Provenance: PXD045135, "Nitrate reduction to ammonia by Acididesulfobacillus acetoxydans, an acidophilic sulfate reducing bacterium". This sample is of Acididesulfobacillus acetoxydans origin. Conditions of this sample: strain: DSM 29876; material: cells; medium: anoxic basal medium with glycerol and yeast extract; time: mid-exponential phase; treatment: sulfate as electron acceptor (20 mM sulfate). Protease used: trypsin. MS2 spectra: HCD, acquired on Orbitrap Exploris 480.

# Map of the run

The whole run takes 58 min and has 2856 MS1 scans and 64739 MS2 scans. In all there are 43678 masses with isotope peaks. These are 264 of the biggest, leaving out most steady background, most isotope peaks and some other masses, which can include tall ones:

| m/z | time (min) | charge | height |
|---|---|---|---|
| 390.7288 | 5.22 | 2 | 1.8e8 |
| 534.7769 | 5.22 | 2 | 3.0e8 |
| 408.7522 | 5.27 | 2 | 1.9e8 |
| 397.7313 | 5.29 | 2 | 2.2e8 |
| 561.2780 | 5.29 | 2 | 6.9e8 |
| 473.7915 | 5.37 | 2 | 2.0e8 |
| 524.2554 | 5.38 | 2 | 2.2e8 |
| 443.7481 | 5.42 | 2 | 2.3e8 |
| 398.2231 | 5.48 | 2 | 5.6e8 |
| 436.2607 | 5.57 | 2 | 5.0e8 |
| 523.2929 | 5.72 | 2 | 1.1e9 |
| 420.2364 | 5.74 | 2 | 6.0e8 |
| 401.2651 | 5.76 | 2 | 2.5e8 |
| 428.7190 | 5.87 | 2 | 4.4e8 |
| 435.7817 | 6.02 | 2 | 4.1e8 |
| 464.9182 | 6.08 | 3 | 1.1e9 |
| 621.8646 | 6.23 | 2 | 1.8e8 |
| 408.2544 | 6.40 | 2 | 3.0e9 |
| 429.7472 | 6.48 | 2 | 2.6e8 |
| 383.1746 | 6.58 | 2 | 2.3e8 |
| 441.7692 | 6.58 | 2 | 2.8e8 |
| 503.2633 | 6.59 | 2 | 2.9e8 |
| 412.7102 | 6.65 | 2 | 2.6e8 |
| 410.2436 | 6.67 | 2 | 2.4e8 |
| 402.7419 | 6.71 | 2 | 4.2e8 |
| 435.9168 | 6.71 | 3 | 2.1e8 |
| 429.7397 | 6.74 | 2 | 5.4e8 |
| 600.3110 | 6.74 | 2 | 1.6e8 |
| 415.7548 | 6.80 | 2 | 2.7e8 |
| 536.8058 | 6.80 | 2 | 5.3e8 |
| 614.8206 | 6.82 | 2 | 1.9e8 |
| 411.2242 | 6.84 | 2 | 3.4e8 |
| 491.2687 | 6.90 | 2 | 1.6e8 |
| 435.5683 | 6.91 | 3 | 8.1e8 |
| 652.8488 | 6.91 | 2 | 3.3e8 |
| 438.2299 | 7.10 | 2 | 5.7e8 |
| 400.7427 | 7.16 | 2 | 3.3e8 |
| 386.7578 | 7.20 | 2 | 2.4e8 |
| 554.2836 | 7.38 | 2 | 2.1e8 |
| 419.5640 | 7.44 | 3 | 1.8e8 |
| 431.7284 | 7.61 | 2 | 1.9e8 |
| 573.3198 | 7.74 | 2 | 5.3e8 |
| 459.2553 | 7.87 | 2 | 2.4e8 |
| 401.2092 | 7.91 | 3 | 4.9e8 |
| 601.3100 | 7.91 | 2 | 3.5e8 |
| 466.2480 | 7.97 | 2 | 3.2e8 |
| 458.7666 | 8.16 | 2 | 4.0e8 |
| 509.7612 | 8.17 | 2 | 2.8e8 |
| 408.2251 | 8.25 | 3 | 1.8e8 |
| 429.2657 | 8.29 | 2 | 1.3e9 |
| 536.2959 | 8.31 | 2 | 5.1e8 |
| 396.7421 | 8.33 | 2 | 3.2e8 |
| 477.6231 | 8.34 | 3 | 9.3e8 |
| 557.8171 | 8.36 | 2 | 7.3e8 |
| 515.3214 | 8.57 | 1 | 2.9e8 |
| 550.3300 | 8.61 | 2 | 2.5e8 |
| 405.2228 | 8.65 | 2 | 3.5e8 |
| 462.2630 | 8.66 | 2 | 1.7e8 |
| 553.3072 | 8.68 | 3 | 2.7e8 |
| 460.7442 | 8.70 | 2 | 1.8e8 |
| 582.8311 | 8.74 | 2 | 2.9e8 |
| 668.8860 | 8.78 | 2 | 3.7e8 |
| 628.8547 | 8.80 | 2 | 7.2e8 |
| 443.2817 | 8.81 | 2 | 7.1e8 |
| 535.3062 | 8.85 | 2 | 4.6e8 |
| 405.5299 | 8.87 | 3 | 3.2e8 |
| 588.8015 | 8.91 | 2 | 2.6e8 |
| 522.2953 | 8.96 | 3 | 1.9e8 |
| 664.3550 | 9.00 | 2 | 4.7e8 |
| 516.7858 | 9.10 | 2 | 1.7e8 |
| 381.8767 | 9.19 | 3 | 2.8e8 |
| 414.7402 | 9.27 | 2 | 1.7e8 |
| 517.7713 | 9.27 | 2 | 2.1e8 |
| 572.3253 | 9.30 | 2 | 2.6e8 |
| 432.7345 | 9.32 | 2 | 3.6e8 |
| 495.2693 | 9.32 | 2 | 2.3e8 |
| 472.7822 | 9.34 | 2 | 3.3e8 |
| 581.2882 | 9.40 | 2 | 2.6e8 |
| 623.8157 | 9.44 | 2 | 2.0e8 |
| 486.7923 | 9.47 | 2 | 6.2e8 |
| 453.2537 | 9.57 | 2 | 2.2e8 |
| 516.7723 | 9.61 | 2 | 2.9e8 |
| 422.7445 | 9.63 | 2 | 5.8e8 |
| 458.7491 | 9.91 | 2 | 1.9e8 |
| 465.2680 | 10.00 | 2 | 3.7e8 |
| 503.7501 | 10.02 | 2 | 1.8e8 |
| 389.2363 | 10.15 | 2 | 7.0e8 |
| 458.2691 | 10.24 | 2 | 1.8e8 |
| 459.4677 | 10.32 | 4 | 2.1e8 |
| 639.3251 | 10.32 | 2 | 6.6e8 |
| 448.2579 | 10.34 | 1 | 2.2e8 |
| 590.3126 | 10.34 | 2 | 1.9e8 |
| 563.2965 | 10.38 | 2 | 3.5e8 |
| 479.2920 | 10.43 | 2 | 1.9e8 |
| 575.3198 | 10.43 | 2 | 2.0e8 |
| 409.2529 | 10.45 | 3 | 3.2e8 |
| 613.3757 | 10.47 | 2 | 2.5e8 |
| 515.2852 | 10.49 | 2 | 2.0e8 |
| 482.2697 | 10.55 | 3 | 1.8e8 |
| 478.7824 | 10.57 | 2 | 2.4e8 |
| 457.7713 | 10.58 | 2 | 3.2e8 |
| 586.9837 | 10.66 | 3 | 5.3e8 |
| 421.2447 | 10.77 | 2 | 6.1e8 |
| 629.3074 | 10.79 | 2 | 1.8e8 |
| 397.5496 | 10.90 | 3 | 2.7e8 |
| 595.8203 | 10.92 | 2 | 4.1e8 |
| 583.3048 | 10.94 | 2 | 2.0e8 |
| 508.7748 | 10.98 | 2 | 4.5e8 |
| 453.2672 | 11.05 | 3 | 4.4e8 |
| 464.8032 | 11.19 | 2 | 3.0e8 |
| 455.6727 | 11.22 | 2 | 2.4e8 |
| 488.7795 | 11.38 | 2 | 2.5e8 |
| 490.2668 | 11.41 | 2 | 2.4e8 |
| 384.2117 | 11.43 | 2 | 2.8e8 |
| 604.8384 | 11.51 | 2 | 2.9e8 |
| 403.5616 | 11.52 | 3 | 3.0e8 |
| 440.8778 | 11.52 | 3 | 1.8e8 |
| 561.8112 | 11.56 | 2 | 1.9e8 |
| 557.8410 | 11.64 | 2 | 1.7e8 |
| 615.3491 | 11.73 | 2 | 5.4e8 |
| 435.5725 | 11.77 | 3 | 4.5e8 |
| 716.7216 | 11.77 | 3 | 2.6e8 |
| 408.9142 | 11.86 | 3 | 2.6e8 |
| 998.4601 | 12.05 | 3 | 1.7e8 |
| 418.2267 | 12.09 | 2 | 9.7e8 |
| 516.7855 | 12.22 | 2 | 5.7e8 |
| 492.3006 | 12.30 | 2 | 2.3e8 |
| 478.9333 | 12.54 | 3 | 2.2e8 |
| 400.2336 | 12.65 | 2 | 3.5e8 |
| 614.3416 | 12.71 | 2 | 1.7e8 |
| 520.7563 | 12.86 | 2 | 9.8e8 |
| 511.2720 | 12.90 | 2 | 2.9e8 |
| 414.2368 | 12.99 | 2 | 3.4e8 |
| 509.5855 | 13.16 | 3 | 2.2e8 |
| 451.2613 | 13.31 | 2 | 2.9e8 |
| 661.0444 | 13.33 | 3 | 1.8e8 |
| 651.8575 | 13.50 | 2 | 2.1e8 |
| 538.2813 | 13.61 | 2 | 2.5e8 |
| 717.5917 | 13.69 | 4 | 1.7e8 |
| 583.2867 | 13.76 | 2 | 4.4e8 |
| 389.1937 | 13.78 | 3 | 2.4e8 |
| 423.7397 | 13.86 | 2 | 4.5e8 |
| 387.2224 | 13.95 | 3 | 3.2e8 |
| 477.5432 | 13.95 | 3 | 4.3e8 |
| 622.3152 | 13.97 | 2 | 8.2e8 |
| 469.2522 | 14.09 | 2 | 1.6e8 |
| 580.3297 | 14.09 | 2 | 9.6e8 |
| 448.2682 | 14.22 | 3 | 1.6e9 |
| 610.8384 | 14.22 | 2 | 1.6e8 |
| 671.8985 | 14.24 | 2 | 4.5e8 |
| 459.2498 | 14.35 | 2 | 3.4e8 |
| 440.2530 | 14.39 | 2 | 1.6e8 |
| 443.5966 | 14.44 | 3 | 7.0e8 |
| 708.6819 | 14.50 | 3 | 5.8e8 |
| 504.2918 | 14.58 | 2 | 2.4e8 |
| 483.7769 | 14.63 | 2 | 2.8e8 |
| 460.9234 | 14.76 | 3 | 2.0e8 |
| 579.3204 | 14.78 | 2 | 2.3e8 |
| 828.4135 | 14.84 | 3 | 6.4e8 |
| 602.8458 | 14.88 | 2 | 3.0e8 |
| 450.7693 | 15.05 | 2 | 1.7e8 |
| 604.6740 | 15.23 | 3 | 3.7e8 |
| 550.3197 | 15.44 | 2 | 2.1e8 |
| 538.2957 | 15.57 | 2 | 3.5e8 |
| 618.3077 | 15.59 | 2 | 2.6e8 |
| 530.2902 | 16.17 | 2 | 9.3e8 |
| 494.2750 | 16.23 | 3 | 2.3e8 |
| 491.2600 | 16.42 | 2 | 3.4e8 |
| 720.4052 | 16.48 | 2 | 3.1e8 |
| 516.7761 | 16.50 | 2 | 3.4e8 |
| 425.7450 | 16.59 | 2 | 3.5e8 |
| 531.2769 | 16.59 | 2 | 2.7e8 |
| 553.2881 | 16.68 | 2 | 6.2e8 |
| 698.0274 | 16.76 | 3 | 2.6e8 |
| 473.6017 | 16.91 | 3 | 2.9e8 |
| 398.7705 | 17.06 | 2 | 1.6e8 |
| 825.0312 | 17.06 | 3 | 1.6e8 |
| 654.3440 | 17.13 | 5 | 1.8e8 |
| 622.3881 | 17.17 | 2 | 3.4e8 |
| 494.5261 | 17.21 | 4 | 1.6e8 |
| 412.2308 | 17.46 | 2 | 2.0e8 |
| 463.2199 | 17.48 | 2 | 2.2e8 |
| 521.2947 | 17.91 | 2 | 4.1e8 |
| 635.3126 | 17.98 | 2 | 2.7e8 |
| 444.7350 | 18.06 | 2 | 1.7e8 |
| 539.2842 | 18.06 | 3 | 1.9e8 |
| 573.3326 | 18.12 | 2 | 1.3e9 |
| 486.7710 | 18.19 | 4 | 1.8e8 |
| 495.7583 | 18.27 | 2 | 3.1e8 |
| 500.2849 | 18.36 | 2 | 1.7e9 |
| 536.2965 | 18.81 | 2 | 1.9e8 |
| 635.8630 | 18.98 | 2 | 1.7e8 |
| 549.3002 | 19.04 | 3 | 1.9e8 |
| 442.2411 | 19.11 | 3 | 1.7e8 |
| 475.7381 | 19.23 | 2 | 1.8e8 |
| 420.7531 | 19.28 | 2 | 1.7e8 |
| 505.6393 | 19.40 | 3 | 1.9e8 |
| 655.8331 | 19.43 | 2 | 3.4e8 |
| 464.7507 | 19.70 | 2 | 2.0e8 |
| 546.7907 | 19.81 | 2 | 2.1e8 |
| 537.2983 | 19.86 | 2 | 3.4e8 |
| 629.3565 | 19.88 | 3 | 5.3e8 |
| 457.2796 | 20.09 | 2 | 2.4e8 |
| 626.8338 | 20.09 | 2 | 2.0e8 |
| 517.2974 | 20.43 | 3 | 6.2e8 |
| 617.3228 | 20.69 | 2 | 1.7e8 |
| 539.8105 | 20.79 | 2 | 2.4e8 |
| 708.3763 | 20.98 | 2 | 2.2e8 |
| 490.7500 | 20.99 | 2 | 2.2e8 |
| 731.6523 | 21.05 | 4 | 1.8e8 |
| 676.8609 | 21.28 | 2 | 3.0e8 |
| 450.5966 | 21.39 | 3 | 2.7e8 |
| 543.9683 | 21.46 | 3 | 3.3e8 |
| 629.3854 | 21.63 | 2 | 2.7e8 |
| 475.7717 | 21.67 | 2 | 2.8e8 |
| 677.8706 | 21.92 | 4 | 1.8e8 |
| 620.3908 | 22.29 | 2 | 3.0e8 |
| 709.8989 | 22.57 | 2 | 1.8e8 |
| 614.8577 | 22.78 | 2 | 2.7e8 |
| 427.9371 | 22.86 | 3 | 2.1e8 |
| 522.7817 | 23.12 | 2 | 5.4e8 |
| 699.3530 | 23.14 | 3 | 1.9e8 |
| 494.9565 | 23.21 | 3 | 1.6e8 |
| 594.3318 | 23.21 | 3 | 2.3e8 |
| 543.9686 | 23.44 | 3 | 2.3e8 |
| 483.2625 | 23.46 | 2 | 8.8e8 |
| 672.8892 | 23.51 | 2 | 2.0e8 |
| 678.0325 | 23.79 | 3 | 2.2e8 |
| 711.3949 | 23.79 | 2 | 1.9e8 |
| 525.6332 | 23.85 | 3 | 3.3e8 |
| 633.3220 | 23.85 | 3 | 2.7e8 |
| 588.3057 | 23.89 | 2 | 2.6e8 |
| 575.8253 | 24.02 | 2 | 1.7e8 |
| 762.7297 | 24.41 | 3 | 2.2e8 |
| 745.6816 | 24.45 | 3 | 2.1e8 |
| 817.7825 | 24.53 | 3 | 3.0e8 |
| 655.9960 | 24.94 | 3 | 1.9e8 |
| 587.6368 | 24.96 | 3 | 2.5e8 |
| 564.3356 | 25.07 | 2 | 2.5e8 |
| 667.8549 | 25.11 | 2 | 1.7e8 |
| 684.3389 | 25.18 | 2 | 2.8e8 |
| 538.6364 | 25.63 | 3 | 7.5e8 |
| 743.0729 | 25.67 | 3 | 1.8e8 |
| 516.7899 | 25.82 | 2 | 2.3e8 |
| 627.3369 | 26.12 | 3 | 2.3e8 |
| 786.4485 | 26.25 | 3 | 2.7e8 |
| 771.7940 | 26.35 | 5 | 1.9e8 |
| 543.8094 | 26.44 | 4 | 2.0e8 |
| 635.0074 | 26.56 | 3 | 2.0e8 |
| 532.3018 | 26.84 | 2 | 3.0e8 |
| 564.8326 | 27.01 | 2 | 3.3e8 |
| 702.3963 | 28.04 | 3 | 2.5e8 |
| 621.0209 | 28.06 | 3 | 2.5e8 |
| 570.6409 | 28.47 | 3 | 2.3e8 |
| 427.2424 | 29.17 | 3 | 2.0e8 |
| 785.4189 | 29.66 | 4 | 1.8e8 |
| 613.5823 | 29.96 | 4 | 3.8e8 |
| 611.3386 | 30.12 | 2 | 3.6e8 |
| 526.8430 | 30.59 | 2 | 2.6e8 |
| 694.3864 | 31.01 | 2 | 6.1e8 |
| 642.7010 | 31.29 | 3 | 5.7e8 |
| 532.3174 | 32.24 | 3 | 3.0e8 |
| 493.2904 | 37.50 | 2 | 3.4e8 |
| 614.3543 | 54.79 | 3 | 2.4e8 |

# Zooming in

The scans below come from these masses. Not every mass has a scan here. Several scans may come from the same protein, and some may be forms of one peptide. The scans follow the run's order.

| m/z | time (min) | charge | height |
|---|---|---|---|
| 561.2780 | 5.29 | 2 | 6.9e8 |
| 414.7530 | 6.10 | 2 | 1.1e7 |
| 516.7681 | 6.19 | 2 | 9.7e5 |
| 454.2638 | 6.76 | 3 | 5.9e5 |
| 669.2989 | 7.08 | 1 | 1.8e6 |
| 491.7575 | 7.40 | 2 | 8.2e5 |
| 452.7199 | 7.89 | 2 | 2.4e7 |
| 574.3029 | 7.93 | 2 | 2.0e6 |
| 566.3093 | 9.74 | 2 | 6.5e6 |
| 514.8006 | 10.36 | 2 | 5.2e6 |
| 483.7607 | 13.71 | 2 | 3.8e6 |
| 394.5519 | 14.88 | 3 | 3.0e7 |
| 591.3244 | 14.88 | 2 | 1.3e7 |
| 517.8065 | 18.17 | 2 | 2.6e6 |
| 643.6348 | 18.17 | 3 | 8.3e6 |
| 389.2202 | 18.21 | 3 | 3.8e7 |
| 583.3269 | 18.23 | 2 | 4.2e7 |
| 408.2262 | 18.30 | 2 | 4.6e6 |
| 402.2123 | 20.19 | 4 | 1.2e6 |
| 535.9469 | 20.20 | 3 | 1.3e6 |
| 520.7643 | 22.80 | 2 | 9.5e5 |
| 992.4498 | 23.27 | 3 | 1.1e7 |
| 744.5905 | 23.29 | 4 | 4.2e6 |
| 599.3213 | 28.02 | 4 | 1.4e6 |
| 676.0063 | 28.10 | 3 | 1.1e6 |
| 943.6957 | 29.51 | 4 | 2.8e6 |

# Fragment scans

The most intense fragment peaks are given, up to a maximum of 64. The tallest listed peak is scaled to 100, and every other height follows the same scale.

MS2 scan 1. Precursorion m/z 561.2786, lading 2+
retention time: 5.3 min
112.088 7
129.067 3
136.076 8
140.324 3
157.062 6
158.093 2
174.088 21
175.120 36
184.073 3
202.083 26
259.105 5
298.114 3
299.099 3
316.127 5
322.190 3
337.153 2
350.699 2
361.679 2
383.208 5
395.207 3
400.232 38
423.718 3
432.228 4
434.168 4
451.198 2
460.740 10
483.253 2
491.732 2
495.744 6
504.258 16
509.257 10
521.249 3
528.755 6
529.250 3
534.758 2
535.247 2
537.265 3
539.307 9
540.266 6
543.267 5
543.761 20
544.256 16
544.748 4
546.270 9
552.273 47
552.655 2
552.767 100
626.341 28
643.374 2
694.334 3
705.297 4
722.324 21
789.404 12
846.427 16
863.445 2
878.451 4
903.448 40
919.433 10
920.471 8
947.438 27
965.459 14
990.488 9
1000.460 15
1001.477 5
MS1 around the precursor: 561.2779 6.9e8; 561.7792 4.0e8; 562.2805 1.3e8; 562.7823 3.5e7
Peptide call: NSGGYSRPQR
Certainty: almost certain
Source protein: CxxC-x17-CxxC domain protein (DEACI_1344, A0A8S0XBB4)
Matched peaks:
mz,ion
112.088,imm(R-NH3)
136.076,imm(Y)
158.093,y1-NH3
174.088,a2
175.120,y1
184.073,b2-H2O
202.083,b2
259.105,b3
298.114,b4-H2O
299.099,b4-NH3
316.127,b4
322.190,y5(2+)
383.208,y3-NH3
395.207,y6-NH3(2+)
400.232,y3
423.718,y7-NH3(2+)
432.228,y7(2+)
460.740,y8(2+)
495.744,y9-NH3(2+)
504.258,y9(2+)
539.307,y4-NH3
552.273,prec-H2O(2+)
552.767,prec-NH3(2+)
626.341,y5-NH3
643.374,y5
694.334,a7
705.297,b7-NH3
722.324,b7
789.404,y6-NH3
846.427,y7-NH3
863.445,y7
903.448,y8-NH3
920.471,y8
947.438,b9
990.488,y9-NH3

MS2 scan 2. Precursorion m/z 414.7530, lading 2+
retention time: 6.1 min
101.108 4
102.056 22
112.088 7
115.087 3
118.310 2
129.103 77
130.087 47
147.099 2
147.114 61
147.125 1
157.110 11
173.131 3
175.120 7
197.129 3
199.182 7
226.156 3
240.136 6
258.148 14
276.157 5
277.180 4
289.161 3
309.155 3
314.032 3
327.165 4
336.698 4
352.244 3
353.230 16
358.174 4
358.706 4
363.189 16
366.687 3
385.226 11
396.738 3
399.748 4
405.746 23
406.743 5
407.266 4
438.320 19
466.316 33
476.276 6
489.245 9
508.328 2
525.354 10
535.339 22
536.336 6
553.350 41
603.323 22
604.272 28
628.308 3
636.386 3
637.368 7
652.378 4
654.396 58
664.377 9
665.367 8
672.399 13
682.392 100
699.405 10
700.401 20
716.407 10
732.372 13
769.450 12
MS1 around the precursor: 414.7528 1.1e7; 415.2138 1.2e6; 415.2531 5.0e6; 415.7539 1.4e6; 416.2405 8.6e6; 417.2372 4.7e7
Peptide call: RPVISEK
Certainty: almost certain
Source protein: Large ribosomal subunit protein uL23 (rplW, A0A8S0VVV5)
Matched peaks:
mz,ion
101.108,imm(K)
102.056,imm(E)
112.088,imm(R-NH3)
129.103,y1-H2O
130.087,y1-NH3
147.114,y1
197.129,int. PV
258.148,y2-H2O
276.157,y2
277.180,b5(2+)
336.698,y6(2+)
353.230,b3
363.189,y3
405.746,prec-H2O(2+)
438.320,a4
466.316,b4
476.276,y4
525.354,a5
535.339,b5-H2O
553.350,b5
654.396,a6
664.377,b6-H2O
665.367,b6-NH3
672.399,y6
682.392,b6

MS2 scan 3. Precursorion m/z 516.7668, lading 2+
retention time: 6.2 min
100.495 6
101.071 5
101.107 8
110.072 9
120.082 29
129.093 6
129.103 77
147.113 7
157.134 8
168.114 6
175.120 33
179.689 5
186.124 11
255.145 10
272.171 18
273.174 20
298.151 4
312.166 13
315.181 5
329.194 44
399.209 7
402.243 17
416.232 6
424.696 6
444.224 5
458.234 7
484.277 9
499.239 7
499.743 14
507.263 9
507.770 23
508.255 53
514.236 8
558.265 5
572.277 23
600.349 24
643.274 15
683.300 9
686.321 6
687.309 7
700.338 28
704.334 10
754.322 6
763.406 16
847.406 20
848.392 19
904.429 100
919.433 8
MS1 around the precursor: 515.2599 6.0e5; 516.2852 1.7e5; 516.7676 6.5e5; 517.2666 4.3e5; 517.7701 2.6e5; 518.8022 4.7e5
Peptide call: KGFQNEPGR
Certainty: almost certain
Source protein: CxxC-x17-CxxC domain protein (DEACI_1344, A0A8S0XBB4)
Matched peaks:
mz,ion
101.071,imm(Q)
101.107,a1
120.082,imm(F)
168.114,b2-H2O
175.120,y1
186.124,b2
312.166,y3-NH3
315.181,b3-H2O
329.194,y3
444.224,b4-NH3
458.234,y4
508.255,prec-NH3(2+)
558.265,b5-NH3
572.277,y5
686.321,b6-H2O
687.309,b6-NH3
700.338,y6
704.334,b6
847.406,y7
904.429,y8

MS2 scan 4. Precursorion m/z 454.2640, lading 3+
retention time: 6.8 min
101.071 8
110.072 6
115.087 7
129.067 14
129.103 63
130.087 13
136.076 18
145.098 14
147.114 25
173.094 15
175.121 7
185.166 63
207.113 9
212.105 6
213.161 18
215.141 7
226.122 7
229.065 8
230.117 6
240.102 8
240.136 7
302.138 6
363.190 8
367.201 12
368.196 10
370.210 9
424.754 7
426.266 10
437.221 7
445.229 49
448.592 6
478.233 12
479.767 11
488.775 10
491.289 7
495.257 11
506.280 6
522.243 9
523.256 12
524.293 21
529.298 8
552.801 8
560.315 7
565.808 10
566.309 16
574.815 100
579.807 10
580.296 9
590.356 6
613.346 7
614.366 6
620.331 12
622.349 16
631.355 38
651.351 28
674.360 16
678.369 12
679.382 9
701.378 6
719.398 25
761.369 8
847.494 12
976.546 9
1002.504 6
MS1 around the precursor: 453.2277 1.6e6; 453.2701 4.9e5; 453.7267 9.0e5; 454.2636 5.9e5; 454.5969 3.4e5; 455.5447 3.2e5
Peptide call: VLTAEKVEKTDK
Certainty: almost certain
Source protein: Methionine--tRNA ligase (metG, A0A8S0WVU4)
Matched peaks:
mz,ion
129.103,y1-H2O
130.087,y1-NH3
147.114,y1
173.094,y3-H2O(2+)
185.166,a2
213.161,b2
215.141,int. LT
302.138,int. TAE
363.190,y3
448.592,prec-NH3(3+)
479.767,y8-H2O(2+)
488.775,y8(2+)
491.289,y4
524.293,y9(2+)
565.808,y10-H2O(2+)
566.309,y10-NH3(2+)
574.815,y10(2+)
620.331,y5
622.349,y11-H2O(2+)
631.355,y11(2+)
719.398,y6
847.494,y7
976.546,y8

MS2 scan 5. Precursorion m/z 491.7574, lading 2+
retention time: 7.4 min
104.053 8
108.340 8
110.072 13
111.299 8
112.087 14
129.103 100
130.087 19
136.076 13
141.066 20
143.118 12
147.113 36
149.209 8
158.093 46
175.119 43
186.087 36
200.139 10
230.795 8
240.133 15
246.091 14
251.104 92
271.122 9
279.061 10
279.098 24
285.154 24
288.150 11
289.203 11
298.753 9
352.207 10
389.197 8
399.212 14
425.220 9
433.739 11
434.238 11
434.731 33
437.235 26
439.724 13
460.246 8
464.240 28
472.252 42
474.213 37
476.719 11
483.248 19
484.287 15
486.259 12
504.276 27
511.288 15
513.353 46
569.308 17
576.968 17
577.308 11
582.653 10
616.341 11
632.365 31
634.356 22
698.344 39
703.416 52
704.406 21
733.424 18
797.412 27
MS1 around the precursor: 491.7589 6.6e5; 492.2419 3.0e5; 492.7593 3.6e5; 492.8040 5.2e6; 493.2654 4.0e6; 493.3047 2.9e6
Peptide call: NAVEKM[Oxidation]FK
Certainty: almost certain
Source protein: Large ribosomal subunit protein uL23 (rplW, A0A8S0VVV5)
Matched peaks:
mz,ion
104.053,imm(M)
129.103,y1-H2O
130.087,y1-NH3
147.113,y1
158.093,a2
186.087,b2
285.154,b3
399.212,y6(2+)
434.731,y7(2+)
483.248,prec-NH3(2+)
569.308,y4
634.356,y5-CH4SO
698.344,y5
733.424,y6-CH4SO
797.412,y6

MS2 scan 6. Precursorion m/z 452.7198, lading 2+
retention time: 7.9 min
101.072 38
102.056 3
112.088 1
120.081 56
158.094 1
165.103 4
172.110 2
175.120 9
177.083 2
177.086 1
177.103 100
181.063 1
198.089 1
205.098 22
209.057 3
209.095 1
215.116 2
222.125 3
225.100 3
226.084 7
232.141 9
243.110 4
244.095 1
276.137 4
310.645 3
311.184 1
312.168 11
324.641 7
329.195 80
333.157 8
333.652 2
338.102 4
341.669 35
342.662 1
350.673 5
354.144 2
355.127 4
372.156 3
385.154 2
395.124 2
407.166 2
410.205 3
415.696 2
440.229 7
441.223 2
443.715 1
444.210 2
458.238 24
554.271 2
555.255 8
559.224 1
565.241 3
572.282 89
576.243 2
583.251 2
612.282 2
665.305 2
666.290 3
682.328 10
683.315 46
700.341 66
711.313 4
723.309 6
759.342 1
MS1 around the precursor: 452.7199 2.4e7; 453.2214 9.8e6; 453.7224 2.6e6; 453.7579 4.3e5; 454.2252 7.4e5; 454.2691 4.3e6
Relative to scan 3, the neutral mass is about 128.09 Da lighter. Recurring here: scan 3's y1, y3, y4, y5 and y6. Moved by the same mass: scan 3's b6 to 576.243 (b5 here).
Peptide call: GFQNEPGR
Certainty: almost certain
Source protein: CxxC-x17-CxxC domain protein (DEACI_1344, A0A8S0XBB4)
Matched peaks:
mz,ion
101.072,imm(Q)
102.056,imm(E)
112.088,imm(R-NH3)
120.081,imm(F)
158.094,y1-NH3
175.120,y1
177.103,a2
205.098,b2
215.116,y2-NH3
226.084,int. NE-H2O
232.141,y2
243.110,int. QN
244.095,int. NE
276.137,int. FQ
311.184,y3-H2O
312.168,y3-NH3
329.195,y3
333.157,b3
341.669,y6-H2O(2+)
350.673,y6(2+)
354.144,int. QNE-H2O
372.156,int. QNE
415.696,y7-NH3(2+)
440.229,y4-H2O
443.715,prec-H2O(2+)
444.210,prec-NH3(2+)
458.238,y4
554.271,y5-H2O
555.255,y5-NH3
572.282,y5
576.243,b5
682.328,y6-H2O
683.315,y6-NH3
700.341,y6

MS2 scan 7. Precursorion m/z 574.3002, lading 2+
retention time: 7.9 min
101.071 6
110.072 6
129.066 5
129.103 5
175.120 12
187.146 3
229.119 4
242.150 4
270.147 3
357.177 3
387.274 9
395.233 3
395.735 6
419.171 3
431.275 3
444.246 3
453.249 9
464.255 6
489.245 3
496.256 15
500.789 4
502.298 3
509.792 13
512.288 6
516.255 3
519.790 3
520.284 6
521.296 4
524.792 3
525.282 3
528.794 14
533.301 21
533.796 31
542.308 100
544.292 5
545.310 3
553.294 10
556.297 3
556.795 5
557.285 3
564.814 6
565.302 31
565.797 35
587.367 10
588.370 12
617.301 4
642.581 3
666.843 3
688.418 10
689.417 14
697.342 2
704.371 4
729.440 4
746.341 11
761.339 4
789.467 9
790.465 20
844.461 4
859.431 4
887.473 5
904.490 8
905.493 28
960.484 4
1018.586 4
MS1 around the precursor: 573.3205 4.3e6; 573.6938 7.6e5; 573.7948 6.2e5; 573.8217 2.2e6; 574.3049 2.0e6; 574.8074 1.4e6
Peptide call: M[Oxidation]RDARDVLR
Certainty: highly likely
Source protein: Large ribosomal subunit protein uL23 (rplW, A0A8S0VVV5)
Matched peaks:
mz,ion
175.120,y1
387.274,y3
419.171,b3
500.789,y8(2+)
502.298,y4
542.308,prec-CH4SO(2+)
565.302,prec-H2O(2+)
565.797,prec-NH3(2+)
697.342,b6-CH4SO
729.440,y6
761.339,b6
844.461,y7
Probably mixed in: GALDTTGVQKR (2+, m/z 573.32): b2 129.066, b3 242.150, b4 357.177, y3 431.275, y5 587.367, y6 688.418, y8 904.490

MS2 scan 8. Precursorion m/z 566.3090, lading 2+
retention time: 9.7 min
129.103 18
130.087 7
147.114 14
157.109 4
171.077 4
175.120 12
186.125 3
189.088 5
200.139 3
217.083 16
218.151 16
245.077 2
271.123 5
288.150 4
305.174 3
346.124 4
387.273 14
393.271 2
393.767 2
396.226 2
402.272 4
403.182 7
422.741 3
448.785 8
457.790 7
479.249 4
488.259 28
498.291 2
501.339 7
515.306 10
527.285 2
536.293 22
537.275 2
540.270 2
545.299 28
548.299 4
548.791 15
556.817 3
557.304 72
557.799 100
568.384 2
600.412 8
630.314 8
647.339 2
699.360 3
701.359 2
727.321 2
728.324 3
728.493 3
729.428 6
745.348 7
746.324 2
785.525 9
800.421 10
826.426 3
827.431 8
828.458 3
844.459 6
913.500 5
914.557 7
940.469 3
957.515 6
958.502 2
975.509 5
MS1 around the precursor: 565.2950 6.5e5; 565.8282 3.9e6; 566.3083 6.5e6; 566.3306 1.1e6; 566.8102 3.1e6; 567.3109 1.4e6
Against scan 7, the neutral mass is about 15.98 Da lighter. Recurring here: that scan's y1, y3, y6 and y7. Shifted by that mass: that scan's b3 to 403.182, b6 to 745.348.
Peptide call: MRDARDVLR
Certainty: almost certain
Source protein: Large ribosomal subunit protein uL23 (rplW, A0A8S0VVV5)
Matched peaks:
mz,ion
157.109,y1-H2O
175.120,y1
271.123,b2-NH3
288.150,b2
387.273,y3
403.182,b3
422.741,y7(2+)
479.249,b8(2+)
557.304,prec-H2O(2+)
557.799,prec-NH3(2+)
630.314,b5
727.321,b6-H2O
728.324,b6-NH3
729.428,y6
745.348,b6
827.431,y7-NH3
844.459,y7
940.469,b8-NH3
Probably mixed in: TDEGKVVAIAK (2+, m/z 565.83): y1 147.114, b2 217.083, y2 218.151, b3 346.124, y4 402.272, y5 501.339, y6 600.412, y8 785.525, b8 800.421, b9 913.500

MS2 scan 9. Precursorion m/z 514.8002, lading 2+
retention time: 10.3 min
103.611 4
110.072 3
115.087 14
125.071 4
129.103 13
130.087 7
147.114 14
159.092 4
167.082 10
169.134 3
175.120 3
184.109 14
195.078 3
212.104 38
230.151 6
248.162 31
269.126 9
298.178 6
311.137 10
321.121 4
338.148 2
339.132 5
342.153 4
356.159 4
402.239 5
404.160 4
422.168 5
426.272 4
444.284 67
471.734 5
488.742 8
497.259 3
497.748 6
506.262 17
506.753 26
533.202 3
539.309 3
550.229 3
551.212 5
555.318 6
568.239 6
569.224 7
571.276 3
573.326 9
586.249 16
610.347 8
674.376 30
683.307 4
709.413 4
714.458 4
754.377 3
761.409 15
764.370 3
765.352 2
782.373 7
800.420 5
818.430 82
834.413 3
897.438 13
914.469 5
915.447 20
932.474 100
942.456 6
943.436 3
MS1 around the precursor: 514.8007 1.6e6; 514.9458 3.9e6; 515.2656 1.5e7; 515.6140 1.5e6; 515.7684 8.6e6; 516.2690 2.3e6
Peptide call: WQALKPGTK
Certainty: highly likely
Source protein: Methionine--tRNA ligase (metG, A0A8S0WVU4)
Matched peaks:
mz,ion
129.103,y1-H2O
130.087,y1-NH3
147.114,y1
159.092,imm(W)
230.151,y2-H2O
248.162,y2
402.239,y4
610.347,b5-NH3
714.458,y7

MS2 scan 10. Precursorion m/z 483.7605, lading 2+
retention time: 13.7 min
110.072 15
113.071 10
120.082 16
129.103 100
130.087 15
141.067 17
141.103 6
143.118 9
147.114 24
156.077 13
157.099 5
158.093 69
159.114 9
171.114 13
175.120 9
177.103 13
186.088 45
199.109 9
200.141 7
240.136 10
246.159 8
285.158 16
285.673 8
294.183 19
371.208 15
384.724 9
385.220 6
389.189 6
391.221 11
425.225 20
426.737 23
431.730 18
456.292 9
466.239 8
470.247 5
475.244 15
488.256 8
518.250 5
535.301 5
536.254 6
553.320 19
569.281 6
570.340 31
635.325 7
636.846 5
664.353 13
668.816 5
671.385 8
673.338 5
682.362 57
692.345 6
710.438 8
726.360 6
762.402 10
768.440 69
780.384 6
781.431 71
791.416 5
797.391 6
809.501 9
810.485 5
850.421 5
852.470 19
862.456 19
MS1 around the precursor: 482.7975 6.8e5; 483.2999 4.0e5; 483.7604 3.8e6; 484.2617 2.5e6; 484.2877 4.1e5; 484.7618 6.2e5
Compared with scan 5, the neutral mass is about 15.99 Da lighter. Recurring here: scan 5's b2, b3 and y1. Shifted by that mass, divided by the ion's charge: that scan's y4 to 553.320, y5 to 682.362, y6 to 781.431, y6(2+) to 391.221, y7(2+) to 426.737.
Peptide call: NAVEKMFK
Certainty: almost certain
Source protein: Large ribosomal subunit protein uL23 (rplW, A0A8S0VVV5)
Matched peaks:
mz,ion
120.082,imm(F)
129.103,y1-H2O
130.087,y1-NH3
143.118,int. AV-CO
147.114,y1
158.093,a2
171.114,int. AV
186.088,b2
285.158,b3
294.183,y2
389.189,int. EKM
391.221,y6(2+)
425.225,y3
426.737,y7(2+)
475.244,prec-NH3(2+)
488.256,int. VEKM
536.254,int. EKMF
553.320,y4
664.353,y5-H2O
673.338,b6
682.362,y5
781.431,y6
852.470,y7

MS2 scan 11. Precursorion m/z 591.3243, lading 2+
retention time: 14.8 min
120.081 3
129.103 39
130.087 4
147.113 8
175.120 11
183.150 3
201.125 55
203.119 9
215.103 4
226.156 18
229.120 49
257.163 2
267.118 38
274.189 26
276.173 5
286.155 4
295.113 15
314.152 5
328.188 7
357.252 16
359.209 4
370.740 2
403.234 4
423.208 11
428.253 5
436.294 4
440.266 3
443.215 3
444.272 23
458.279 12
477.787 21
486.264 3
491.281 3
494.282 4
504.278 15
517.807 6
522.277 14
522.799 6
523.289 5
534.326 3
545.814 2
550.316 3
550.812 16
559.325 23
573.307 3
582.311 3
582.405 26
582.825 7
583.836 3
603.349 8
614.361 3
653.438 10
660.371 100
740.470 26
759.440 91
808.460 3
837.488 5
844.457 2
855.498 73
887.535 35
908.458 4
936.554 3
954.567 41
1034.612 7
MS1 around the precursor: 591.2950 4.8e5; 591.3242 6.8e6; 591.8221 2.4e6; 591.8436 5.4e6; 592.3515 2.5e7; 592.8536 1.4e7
Peptide call: M[Oxidation]FKVGVTEVR
Certainty: almost certain
Source protein: Large ribosomal subunit protein uL23 (rplW, A0A8S0VVV5)
Matched peaks:
mz,ion
120.081,imm(F)
175.120,y1
201.125,int. VT
257.163,y2-NH3
267.118,a2
274.189,y2
276.173,int. FK
295.113,b2
359.209,b3-CH4SO
403.234,y3
423.208,b3
444.272,y8(2+)
458.279,b4-CH4SO
494.282,a4
504.278,y4
517.807,y9(2+)
522.277,b4
559.325,prec-CH4SO(2+)
603.349,y5
660.371,y6
759.440,y7
844.457,b8-CH4SO
887.535,y8
908.458,b8
1034.612,y9
Probably mixed in: DLVDSAPKPIK (2+, m/z 591.84): y1 147.113, b2 229.120, b3 328.188, y3 357.252, b4 443.215, y5 582.405, y6 653.438, y7 740.470, y8 855.498, y9 954.567

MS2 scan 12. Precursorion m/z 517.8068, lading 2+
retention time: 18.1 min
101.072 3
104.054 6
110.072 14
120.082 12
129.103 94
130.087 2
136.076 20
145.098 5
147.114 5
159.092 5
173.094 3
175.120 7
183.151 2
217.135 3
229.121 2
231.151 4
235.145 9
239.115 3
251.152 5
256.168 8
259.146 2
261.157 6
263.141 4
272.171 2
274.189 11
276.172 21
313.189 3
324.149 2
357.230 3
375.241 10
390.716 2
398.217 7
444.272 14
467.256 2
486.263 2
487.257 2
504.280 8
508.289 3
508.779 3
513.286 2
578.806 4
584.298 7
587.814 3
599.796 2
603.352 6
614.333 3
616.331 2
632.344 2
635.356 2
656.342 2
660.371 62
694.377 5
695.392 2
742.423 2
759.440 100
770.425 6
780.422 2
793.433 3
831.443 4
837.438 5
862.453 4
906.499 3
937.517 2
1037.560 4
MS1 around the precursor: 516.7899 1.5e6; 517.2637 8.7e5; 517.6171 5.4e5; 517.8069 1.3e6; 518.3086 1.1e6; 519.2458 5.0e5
Compared with scan 11, this peptide measures about 147.04 Da lighter. The peaks in common include that scan's y1, y2, y4, y5, y6, y7 and y8(2+). Moved by the same mass: that scan's b3 to 276.172 (b2 here), b4 to 375.241 (b3 here).
Peptide call: FKVGVTEVR
Certainty: almost certain
Source protein: Large ribosomal subunit protein uL23 (rplW, A0A8S0VVV5)
Matched peaks:
mz,ion
120.082,imm(F)
175.120,y1
229.121,int. EV
256.168,int. VGV
259.146,b2-NH3
274.189,y2
276.172,b2
357.230,b3-H2O
375.241,b3
444.272,y8(2+)
487.257,y4-NH3
504.280,y4
603.352,y5
660.371,y6
759.440,y7

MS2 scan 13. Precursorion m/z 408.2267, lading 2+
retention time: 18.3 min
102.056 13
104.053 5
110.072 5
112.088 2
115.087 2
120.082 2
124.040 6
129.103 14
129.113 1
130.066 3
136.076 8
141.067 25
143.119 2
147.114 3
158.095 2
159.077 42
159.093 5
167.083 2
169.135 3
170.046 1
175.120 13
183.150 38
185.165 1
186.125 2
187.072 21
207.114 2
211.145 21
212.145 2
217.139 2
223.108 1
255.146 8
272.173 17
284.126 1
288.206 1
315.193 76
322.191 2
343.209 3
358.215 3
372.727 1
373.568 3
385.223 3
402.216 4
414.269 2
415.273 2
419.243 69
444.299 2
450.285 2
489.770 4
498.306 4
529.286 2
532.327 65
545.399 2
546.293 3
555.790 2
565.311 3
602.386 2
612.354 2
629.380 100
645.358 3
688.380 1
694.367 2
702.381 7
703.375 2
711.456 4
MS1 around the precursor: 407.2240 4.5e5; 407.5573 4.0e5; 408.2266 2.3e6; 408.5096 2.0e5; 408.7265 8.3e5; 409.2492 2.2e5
Peptide call: GEPLFPR
Certainty: almost certain
Source protein: Methionine--tRNA ligase (metG, A0A8S0WVU4)
Matched peaks:
mz,ion
102.056,imm(E)
112.088,imm(R-NH3)
120.082,imm(F)
129.113,imm(R)
158.095,y1-NH3
159.077,a2
175.120,y1
183.150,int. PL-CO
187.072,b2
211.145,int. PL
255.146,y2-NH3
272.173,y2
284.126,b3
315.193,y5(2+)
358.215,int. PLF
402.216,y3-NH3
419.243,y3
532.327,y4
612.354,y5-NH3
629.380,y5

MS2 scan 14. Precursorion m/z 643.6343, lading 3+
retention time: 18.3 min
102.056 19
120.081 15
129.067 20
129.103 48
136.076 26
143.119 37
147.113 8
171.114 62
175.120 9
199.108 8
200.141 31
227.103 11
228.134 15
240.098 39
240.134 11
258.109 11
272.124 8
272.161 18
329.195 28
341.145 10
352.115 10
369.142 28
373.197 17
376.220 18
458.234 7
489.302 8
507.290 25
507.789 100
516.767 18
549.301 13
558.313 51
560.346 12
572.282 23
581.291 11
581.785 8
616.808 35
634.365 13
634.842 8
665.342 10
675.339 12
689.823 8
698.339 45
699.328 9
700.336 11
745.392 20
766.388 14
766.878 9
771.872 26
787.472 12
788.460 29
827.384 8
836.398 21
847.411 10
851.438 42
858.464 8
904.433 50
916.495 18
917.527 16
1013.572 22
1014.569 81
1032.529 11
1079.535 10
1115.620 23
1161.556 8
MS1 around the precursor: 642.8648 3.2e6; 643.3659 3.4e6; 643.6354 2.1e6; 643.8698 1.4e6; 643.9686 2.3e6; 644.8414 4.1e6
Against scan 3, this peptide measures about 896.36 Da heavier. Recurring here: scan 3's y1, y3, y4, y5, y6, y7 and y8.
Peptide call: EQEFYAEKGFQNEPGR
Certainty: almost certain
Source protein: CxxC-x17-CxxC domain protein (DEACI_1344, A0A8S0XBB4)
Matched peaks:
mz,ion
102.056,a1
120.081,imm(F)
136.076,imm(Y)
175.120,y1
240.098,b2-H2O
258.109,b2
329.195,y3
341.145,int. NEP
369.142,b3-H2O
458.234,y4
516.767,y9(2+)
572.282,y5
581.291,y10(2+)
616.808,y11(2+)
689.823,y12-NH3(2+)
698.339,y12(2+)
700.336,y6
771.872,y13(2+)
827.384,y14-H2O(2+)
836.398,y14(2+)
847.411,y7
904.433,y8
1032.529,y9
1161.556,y10
Probably mixed in: AVTPENLAITQK (2+, m/z 642.87): y1 147.113, b2 171.114, b3 272.161, y3 376.220, y4 489.302, y5 560.346, y7 787.472, y9 1013.572

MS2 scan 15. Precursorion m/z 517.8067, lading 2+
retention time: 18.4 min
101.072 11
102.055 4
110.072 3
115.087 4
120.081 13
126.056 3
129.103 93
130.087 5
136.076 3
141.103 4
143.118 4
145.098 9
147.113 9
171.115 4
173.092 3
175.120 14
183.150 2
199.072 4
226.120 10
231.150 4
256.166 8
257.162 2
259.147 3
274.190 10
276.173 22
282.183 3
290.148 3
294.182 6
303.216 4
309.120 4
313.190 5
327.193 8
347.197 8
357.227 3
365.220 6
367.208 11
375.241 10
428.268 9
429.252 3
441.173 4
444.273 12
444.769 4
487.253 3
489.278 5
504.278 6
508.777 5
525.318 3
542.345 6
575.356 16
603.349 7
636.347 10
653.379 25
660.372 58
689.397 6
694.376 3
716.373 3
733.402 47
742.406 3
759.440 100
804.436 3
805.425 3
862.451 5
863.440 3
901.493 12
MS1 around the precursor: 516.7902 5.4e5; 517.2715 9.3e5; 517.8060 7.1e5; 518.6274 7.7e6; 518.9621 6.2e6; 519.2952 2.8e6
Same precursor as scan 12 and at about the same time. The peaks in common include scan 12's b3, y1, y2, y4, y5, y6, y7 and y8(2+).
Peptide call: FKVGVTEVR
Certainty: almost certain
Source protein: Large ribosomal subunit protein uL23 (rplW, A0A8S0VVV5)
Matched peaks:
mz,ion
102.055,imm(E)
120.081,imm(F)
175.120,y1
256.166,int. VGV
257.162,y2-NH3
259.147,b2-NH3
274.190,y2
276.173,b2
357.227,b3-H2O
375.241,b3
444.273,y8(2+)
487.253,y4-NH3
504.278,y4
603.349,y5
660.372,y6
742.406,y7-NH3
759.440,y7

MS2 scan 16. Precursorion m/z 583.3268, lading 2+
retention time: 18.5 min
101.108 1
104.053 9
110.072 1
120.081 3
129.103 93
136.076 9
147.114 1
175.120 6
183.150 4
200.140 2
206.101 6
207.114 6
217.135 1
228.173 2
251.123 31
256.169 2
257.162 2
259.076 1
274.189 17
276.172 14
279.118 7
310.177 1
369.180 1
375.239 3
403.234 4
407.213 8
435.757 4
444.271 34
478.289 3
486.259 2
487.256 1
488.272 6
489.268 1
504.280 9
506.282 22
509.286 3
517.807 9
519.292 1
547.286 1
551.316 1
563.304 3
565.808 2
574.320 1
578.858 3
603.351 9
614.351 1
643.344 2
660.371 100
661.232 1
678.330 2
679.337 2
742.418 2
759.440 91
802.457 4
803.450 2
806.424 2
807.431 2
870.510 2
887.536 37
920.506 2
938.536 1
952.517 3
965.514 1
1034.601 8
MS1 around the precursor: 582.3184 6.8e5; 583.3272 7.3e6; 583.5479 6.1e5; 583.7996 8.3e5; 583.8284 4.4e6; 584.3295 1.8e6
Compared with scan 11, the neutral mass is about 15.99 Da lighter. Recurring here: that scan's y4, y5, y6, y7, y8, y8(2+), y9 and y9(2+). Shifted by that mass: scan 11's b2 to 279.118, b3 to 407.213, b4 to 506.282.
Peptide call: MFKVGVTEVR
Certainty: almost certain
Source protein: Large ribosomal subunit protein uL23 (rplW, A0A8S0VVV5)
Matched peaks:
mz,ion
101.108,imm(K)
104.053,imm(M)
120.081,imm(F)
175.120,y1
228.173,int. KV
251.123,a2
256.169,int. VGV
257.162,y2-NH3
274.189,y2
276.172,int. FK
279.118,b2
403.234,y3
407.213,b3
435.757,y8-NH3(2+)
444.271,y8(2+)
478.289,a4
487.256,y4-NH3
488.272,b4-H2O
504.280,y4
506.282,b4
517.807,y9(2+)
563.304,b5
574.320,prec-H2O(2+)
603.351,y5
643.344,y6-NH3
660.371,y6
742.418,y7-NH3
759.440,y7
870.510,y8-NH3
887.536,y8
1034.601,y9
Probably mixed in: FPLKMGDTVR (2+, m/z 582.32): y3 375.239, y5 547.286, y6 678.330, y7 806.424

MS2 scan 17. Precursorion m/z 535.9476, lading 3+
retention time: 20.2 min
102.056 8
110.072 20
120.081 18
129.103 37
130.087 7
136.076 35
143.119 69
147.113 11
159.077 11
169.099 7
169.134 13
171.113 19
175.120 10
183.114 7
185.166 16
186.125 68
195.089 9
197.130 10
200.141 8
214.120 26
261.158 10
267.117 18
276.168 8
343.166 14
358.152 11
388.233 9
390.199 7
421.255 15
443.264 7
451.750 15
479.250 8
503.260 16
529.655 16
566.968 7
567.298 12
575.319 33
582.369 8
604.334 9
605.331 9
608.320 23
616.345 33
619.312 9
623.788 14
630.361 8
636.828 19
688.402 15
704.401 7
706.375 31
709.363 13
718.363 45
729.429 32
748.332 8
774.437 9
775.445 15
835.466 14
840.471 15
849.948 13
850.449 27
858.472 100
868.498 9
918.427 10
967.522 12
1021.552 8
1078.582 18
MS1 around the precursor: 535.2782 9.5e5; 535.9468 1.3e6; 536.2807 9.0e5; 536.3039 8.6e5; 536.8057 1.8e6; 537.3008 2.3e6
Peptide call: AVYGHGWFLGKEGGK
Certainty: almost certain
Source protein: Methionine--tRNA ligase (metG, A0A8S0WVU4)
Matched peaks:
mz,ion
102.056,imm(E)
110.072,imm(H)
120.081,imm(F)
129.103,y1-H2O
130.087,y1-NH3
136.076,imm(Y)
143.119,a2
147.113,y1
171.113,b2
186.125,y2-H2O
261.158,y3
358.152,int. YGH
390.199,y4
575.319,y6
608.320,y11(2+)
636.828,y12(2+)
688.402,y7
709.363,y13-H2O(2+)
718.363,y13(2+)
835.466,y8
918.427,b8
1021.552,y9
1078.582,y10
Probably mixed in: NVEIIDNVR (2+, m/z 536.30): y1 175.120, b2 214.120, b3 343.166, y3 388.233, y4 503.260, y5 616.345, y6 729.429, y7 858.472

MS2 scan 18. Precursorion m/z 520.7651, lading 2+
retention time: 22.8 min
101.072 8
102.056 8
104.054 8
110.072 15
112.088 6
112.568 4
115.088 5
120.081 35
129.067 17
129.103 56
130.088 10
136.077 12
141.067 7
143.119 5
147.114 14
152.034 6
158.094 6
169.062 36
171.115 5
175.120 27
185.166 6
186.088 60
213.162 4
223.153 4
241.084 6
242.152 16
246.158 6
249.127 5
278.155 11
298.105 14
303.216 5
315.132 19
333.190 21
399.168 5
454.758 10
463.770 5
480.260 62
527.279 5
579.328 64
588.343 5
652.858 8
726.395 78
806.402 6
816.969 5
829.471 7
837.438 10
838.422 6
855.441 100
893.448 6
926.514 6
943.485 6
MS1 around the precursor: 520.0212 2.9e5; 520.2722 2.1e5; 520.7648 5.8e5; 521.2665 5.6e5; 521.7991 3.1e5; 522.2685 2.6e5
Peptide call: GQEFVFSAR
Certainty: almost certain
Source protein: CxxC-x17-CxxC domain protein (DEACI_1344, A0A8S0XBB4)
Matched peaks:
mz,ion
101.072,imm(Q)
102.056,imm(E)
112.088,imm(R-NH3)
120.081,imm(F)
158.094,a2
169.062,b2-NH3
175.120,y1
186.088,b2
246.158,y2
298.105,b3-NH3
315.132,b3
333.190,y3
480.260,y4
579.328,y5
726.395,y6
837.438,y7-H2O
838.422,y7-NH3
855.441,y7

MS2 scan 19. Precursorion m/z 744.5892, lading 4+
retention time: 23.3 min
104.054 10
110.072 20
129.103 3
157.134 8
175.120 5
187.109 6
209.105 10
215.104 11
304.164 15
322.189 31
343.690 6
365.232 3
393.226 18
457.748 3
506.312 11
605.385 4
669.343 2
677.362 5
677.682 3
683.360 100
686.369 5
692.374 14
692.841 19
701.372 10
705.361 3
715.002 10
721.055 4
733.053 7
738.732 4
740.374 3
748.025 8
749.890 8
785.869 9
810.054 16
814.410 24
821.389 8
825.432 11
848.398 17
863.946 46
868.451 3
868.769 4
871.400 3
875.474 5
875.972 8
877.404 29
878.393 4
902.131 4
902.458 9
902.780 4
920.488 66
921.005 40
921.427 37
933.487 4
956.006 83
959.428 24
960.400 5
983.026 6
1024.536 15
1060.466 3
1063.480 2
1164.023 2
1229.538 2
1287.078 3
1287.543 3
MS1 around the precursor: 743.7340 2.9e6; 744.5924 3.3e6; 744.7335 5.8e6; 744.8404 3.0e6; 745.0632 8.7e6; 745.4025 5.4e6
Peptide call: VDMSDWVSREEAGEPARPAAGSGSGGDER
Certainty: highly likely
Source protein: Methionine--tRNA ligase (metG, A0A8S0WVU4)
Matched peaks:
mz,ion
104.054,imm(M)
175.120,y1
187.109,a2
215.104,b2
304.164,y2
692.841,y15(2+)
715.002,y22(3+)
748.025,y23(3+)
785.869,y17(2+)
810.054,y24(3+)
821.389,y18(2+)
848.398,y25(3+)
877.404,y26(3+)
959.428,y28(3+)
1060.466,y12
1063.480,y22-NH3(2+)
Probably mixed in: AIHALVEDQVLEVEPGRNSR (3+, m/z 744.73): b3 322.189, b4 393.226, b5 506.312, b6 605.385, y6 686.369

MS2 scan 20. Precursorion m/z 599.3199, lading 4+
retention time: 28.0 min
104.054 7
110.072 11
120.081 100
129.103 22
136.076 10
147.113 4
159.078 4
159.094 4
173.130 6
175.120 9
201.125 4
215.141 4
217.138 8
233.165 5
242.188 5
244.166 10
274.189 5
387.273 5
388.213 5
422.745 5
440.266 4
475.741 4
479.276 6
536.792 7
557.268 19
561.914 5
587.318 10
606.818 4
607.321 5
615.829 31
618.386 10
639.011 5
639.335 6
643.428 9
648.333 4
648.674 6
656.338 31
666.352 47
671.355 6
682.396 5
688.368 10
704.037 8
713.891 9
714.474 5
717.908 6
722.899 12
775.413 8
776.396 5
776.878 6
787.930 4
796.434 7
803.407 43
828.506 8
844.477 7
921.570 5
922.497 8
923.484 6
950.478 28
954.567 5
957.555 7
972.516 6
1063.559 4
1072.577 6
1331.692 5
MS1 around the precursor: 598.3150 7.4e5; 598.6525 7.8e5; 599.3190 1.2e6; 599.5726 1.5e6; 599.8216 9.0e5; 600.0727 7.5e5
Peptide call: LRGDDVFFLTGTDENAQKIVR
Certainty: almost certain
Source protein: Methionine--tRNA ligase (metG, A0A8S0WVU4)
Matched peaks:
mz,ion
120.081,imm(F)
159.078,int. TG
175.120,y1
215.141,int. LT
242.188,int. KI
274.189,y2
387.273,y3
475.741,b8(2+)
479.276,y8(2+)
536.792,y9(2+)
557.268,b5
587.318,y10(2+)
606.818,y11-H2O(2+)
607.321,y11-NH3(2+)
615.829,y11(2+)
643.428,y5
656.338,b6
666.352,y12(2+)
713.891,y13-H2O(2+)
714.474,y6
722.899,y13(2+)
775.413,a7
796.434,y14(2+)
803.407,b7
828.506,y7
950.478,b8
957.555,y8
1063.559,b9
1072.577,y9
1331.692,y12

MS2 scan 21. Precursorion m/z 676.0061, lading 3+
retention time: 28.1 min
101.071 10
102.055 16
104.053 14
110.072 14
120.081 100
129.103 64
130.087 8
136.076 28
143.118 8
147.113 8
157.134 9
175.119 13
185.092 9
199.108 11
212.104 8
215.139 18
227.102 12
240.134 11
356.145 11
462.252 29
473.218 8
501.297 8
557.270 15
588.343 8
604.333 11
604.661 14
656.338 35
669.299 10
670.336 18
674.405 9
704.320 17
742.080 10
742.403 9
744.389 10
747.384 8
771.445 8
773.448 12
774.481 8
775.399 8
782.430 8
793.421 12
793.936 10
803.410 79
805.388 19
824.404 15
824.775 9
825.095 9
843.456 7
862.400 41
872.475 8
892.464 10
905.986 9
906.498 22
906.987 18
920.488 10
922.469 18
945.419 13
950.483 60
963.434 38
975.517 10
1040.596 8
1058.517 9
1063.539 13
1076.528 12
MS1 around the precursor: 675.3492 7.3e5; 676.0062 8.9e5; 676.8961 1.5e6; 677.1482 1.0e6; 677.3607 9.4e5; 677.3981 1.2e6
Relative to scan 20, the neutral mass is about 368.25 Da lighter. The peaks in common include that scan's b5, b6, b7, b8 and b9. Moved by the same mass: that scan's y9 to 704.320 (y6 here), y12 to 963.434 (y9 here).
Peptide call: LRGDDVFFLTGTDENAQK
Certainty: highly likely
Source protein: Methionine--tRNA ligase (metG, A0A8S0WVU4)
Matched peaks:
mz,ion
101.071,imm(Q)
102.055,imm(E)
120.081,imm(F)
129.103,y1-H2O
130.087,y1-NH3
147.113,y1
215.139,int. LT
473.218,y9-H2O(2+)
557.270,b5
656.338,b6
670.336,prec-NH3(3+)
704.320,y6
803.410,b7
862.400,y8
945.419,y9-H2O
950.483,b8
963.434,y9
1058.517,y10-H2O
1063.539,b9
1076.528,y10

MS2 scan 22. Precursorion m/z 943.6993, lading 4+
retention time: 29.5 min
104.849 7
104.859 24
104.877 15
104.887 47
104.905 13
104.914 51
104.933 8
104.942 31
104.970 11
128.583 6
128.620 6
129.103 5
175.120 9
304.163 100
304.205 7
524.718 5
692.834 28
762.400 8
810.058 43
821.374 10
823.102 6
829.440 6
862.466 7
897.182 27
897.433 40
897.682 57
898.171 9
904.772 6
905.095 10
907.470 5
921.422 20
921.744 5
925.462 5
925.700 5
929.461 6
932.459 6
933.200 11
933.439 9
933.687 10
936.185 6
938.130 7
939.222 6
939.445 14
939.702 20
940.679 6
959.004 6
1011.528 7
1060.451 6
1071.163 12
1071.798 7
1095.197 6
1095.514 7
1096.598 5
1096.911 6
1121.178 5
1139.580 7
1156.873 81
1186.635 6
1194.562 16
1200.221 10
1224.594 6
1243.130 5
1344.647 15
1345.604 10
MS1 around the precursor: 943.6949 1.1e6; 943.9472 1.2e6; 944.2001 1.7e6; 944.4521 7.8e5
Against scan 19, this peptide measures about 796.44 Da heavier. The peaks in common include scan 19's y1, y2, y12, y15(2+), y18(2+) and y24(3+). Shifted by that mass: that scan's b2 to 1011.528 (b9 here).
Peptide call: GEPLFPRVDMSDWVSREEAGEPARPAAGSGSGGDER
Certainty: about even
Source protein: Methionine--tRNA ligase (metG, A0A8S0WVU4), if the peptide is right
Matched peaks:
mz,ion
175.120,y1
304.163,y2
692.834,y15(2+)
810.058,y24(3+)
821.374,y18(2+)
897.182,y34(4+)
897.433,y34(4+) 13C
897.682,y34(4+) 13C2
904.772,b24(3+)
939.445,prec-NH3(4+)
939.702,prec-NH3(4+) 13C
1011.528,b9
1060.451,y12
1156.873,b34(3+)
1194.562,b21(2+)
1344.647,b12

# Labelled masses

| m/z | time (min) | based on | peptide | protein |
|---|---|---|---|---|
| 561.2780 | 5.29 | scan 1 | NSGGYSRPQR | CxxC-x17-CxxC domain protein (A0A8S0XBB4) |
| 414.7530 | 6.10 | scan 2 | RPVISEK | rplW |
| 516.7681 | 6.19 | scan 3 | KGFQNEPGR | CxxC-x17-CxxC domain protein (A0A8S0XBB4) |
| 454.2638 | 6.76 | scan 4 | VLTAEKVEKTDK | metG |
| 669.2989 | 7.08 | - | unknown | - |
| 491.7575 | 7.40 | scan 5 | NAVEKM[Oxidation]FK | rplW |
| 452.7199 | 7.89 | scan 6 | GFQNEPGR | CxxC-x17-CxxC domain protein (A0A8S0XBB4) |
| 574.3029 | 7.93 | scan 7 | M[Oxidation]RDARDVLR | rplW |
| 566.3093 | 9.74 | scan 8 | MRDARDVLR | rplW |
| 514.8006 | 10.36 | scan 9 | WQALKPGTK | metG |
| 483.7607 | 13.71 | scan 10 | NAVEKMFK | rplW |
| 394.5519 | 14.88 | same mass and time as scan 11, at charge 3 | M[Oxidation]FKVGVTEVR | rplW |
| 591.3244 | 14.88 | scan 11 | M[Oxidation]FKVGVTEVR | rplW |
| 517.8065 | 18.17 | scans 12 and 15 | FKVGVTEVR | rplW |
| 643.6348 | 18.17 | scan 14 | EQEFYAEKGFQNEPGR | CxxC-x17-CxxC domain protein (A0A8S0XBB4) |
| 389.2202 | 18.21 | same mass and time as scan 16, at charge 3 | MFKVGVTEVR | rplW |
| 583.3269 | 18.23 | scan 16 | MFKVGVTEVR | rplW |
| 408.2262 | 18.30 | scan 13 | GEPLFPR | metG |
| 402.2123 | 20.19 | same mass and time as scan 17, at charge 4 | AVYGHGWFLGKEGGK | metG |
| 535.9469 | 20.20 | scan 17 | AVYGHGWFLGKEGGK | metG |
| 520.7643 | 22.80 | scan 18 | GQEFVFSAR | CxxC-x17-CxxC domain protein (A0A8S0XBB4) |
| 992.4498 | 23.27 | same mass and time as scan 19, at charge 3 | VDMSDWVSREEAGEPARPAAGSGSGGDER | metG |
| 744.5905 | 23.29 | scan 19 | VDMSDWVSREEAGEPARPAAGSGSGGDER | metG |
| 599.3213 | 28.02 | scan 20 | LRGDDVFFLTGTDENAQKIVR | metG |
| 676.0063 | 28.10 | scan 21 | LRGDDVFFLTGTDENAQK | metG |
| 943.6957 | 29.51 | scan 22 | GEPLFPRVDMSDWVSREEAGEPARPAAGSGSGGDER (uncertain) | metG, if the peptide is right |

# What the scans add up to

- Scans 1, 3, 6, 14 and 18: 5 peptides of CxxC-x17-CxxC domain protein (DEACI_1344, A0A8S0XBB4). These scans cover residues 13-37 and 53-62 of its 100 residues.
- Scans 2, 5, 7, 8, 10, 11, 12, 15 and 16: 5 peptides of Large ribosomal subunit protein uL23 (rplW, A0A8S0VVV5). These scans cover residues 1-16 and 41-55 of its 95 residues.
- Scans 4, 9, 13, 17, 19, 20 and 21: 7 peptides of Methionine--tRNA ligase (metG, A0A8S0WVU4). These scans cover residues 67-87, 312-326, 519-527, 531-566 and 620-631 of its 709 residues. Scan 22 may belong here too.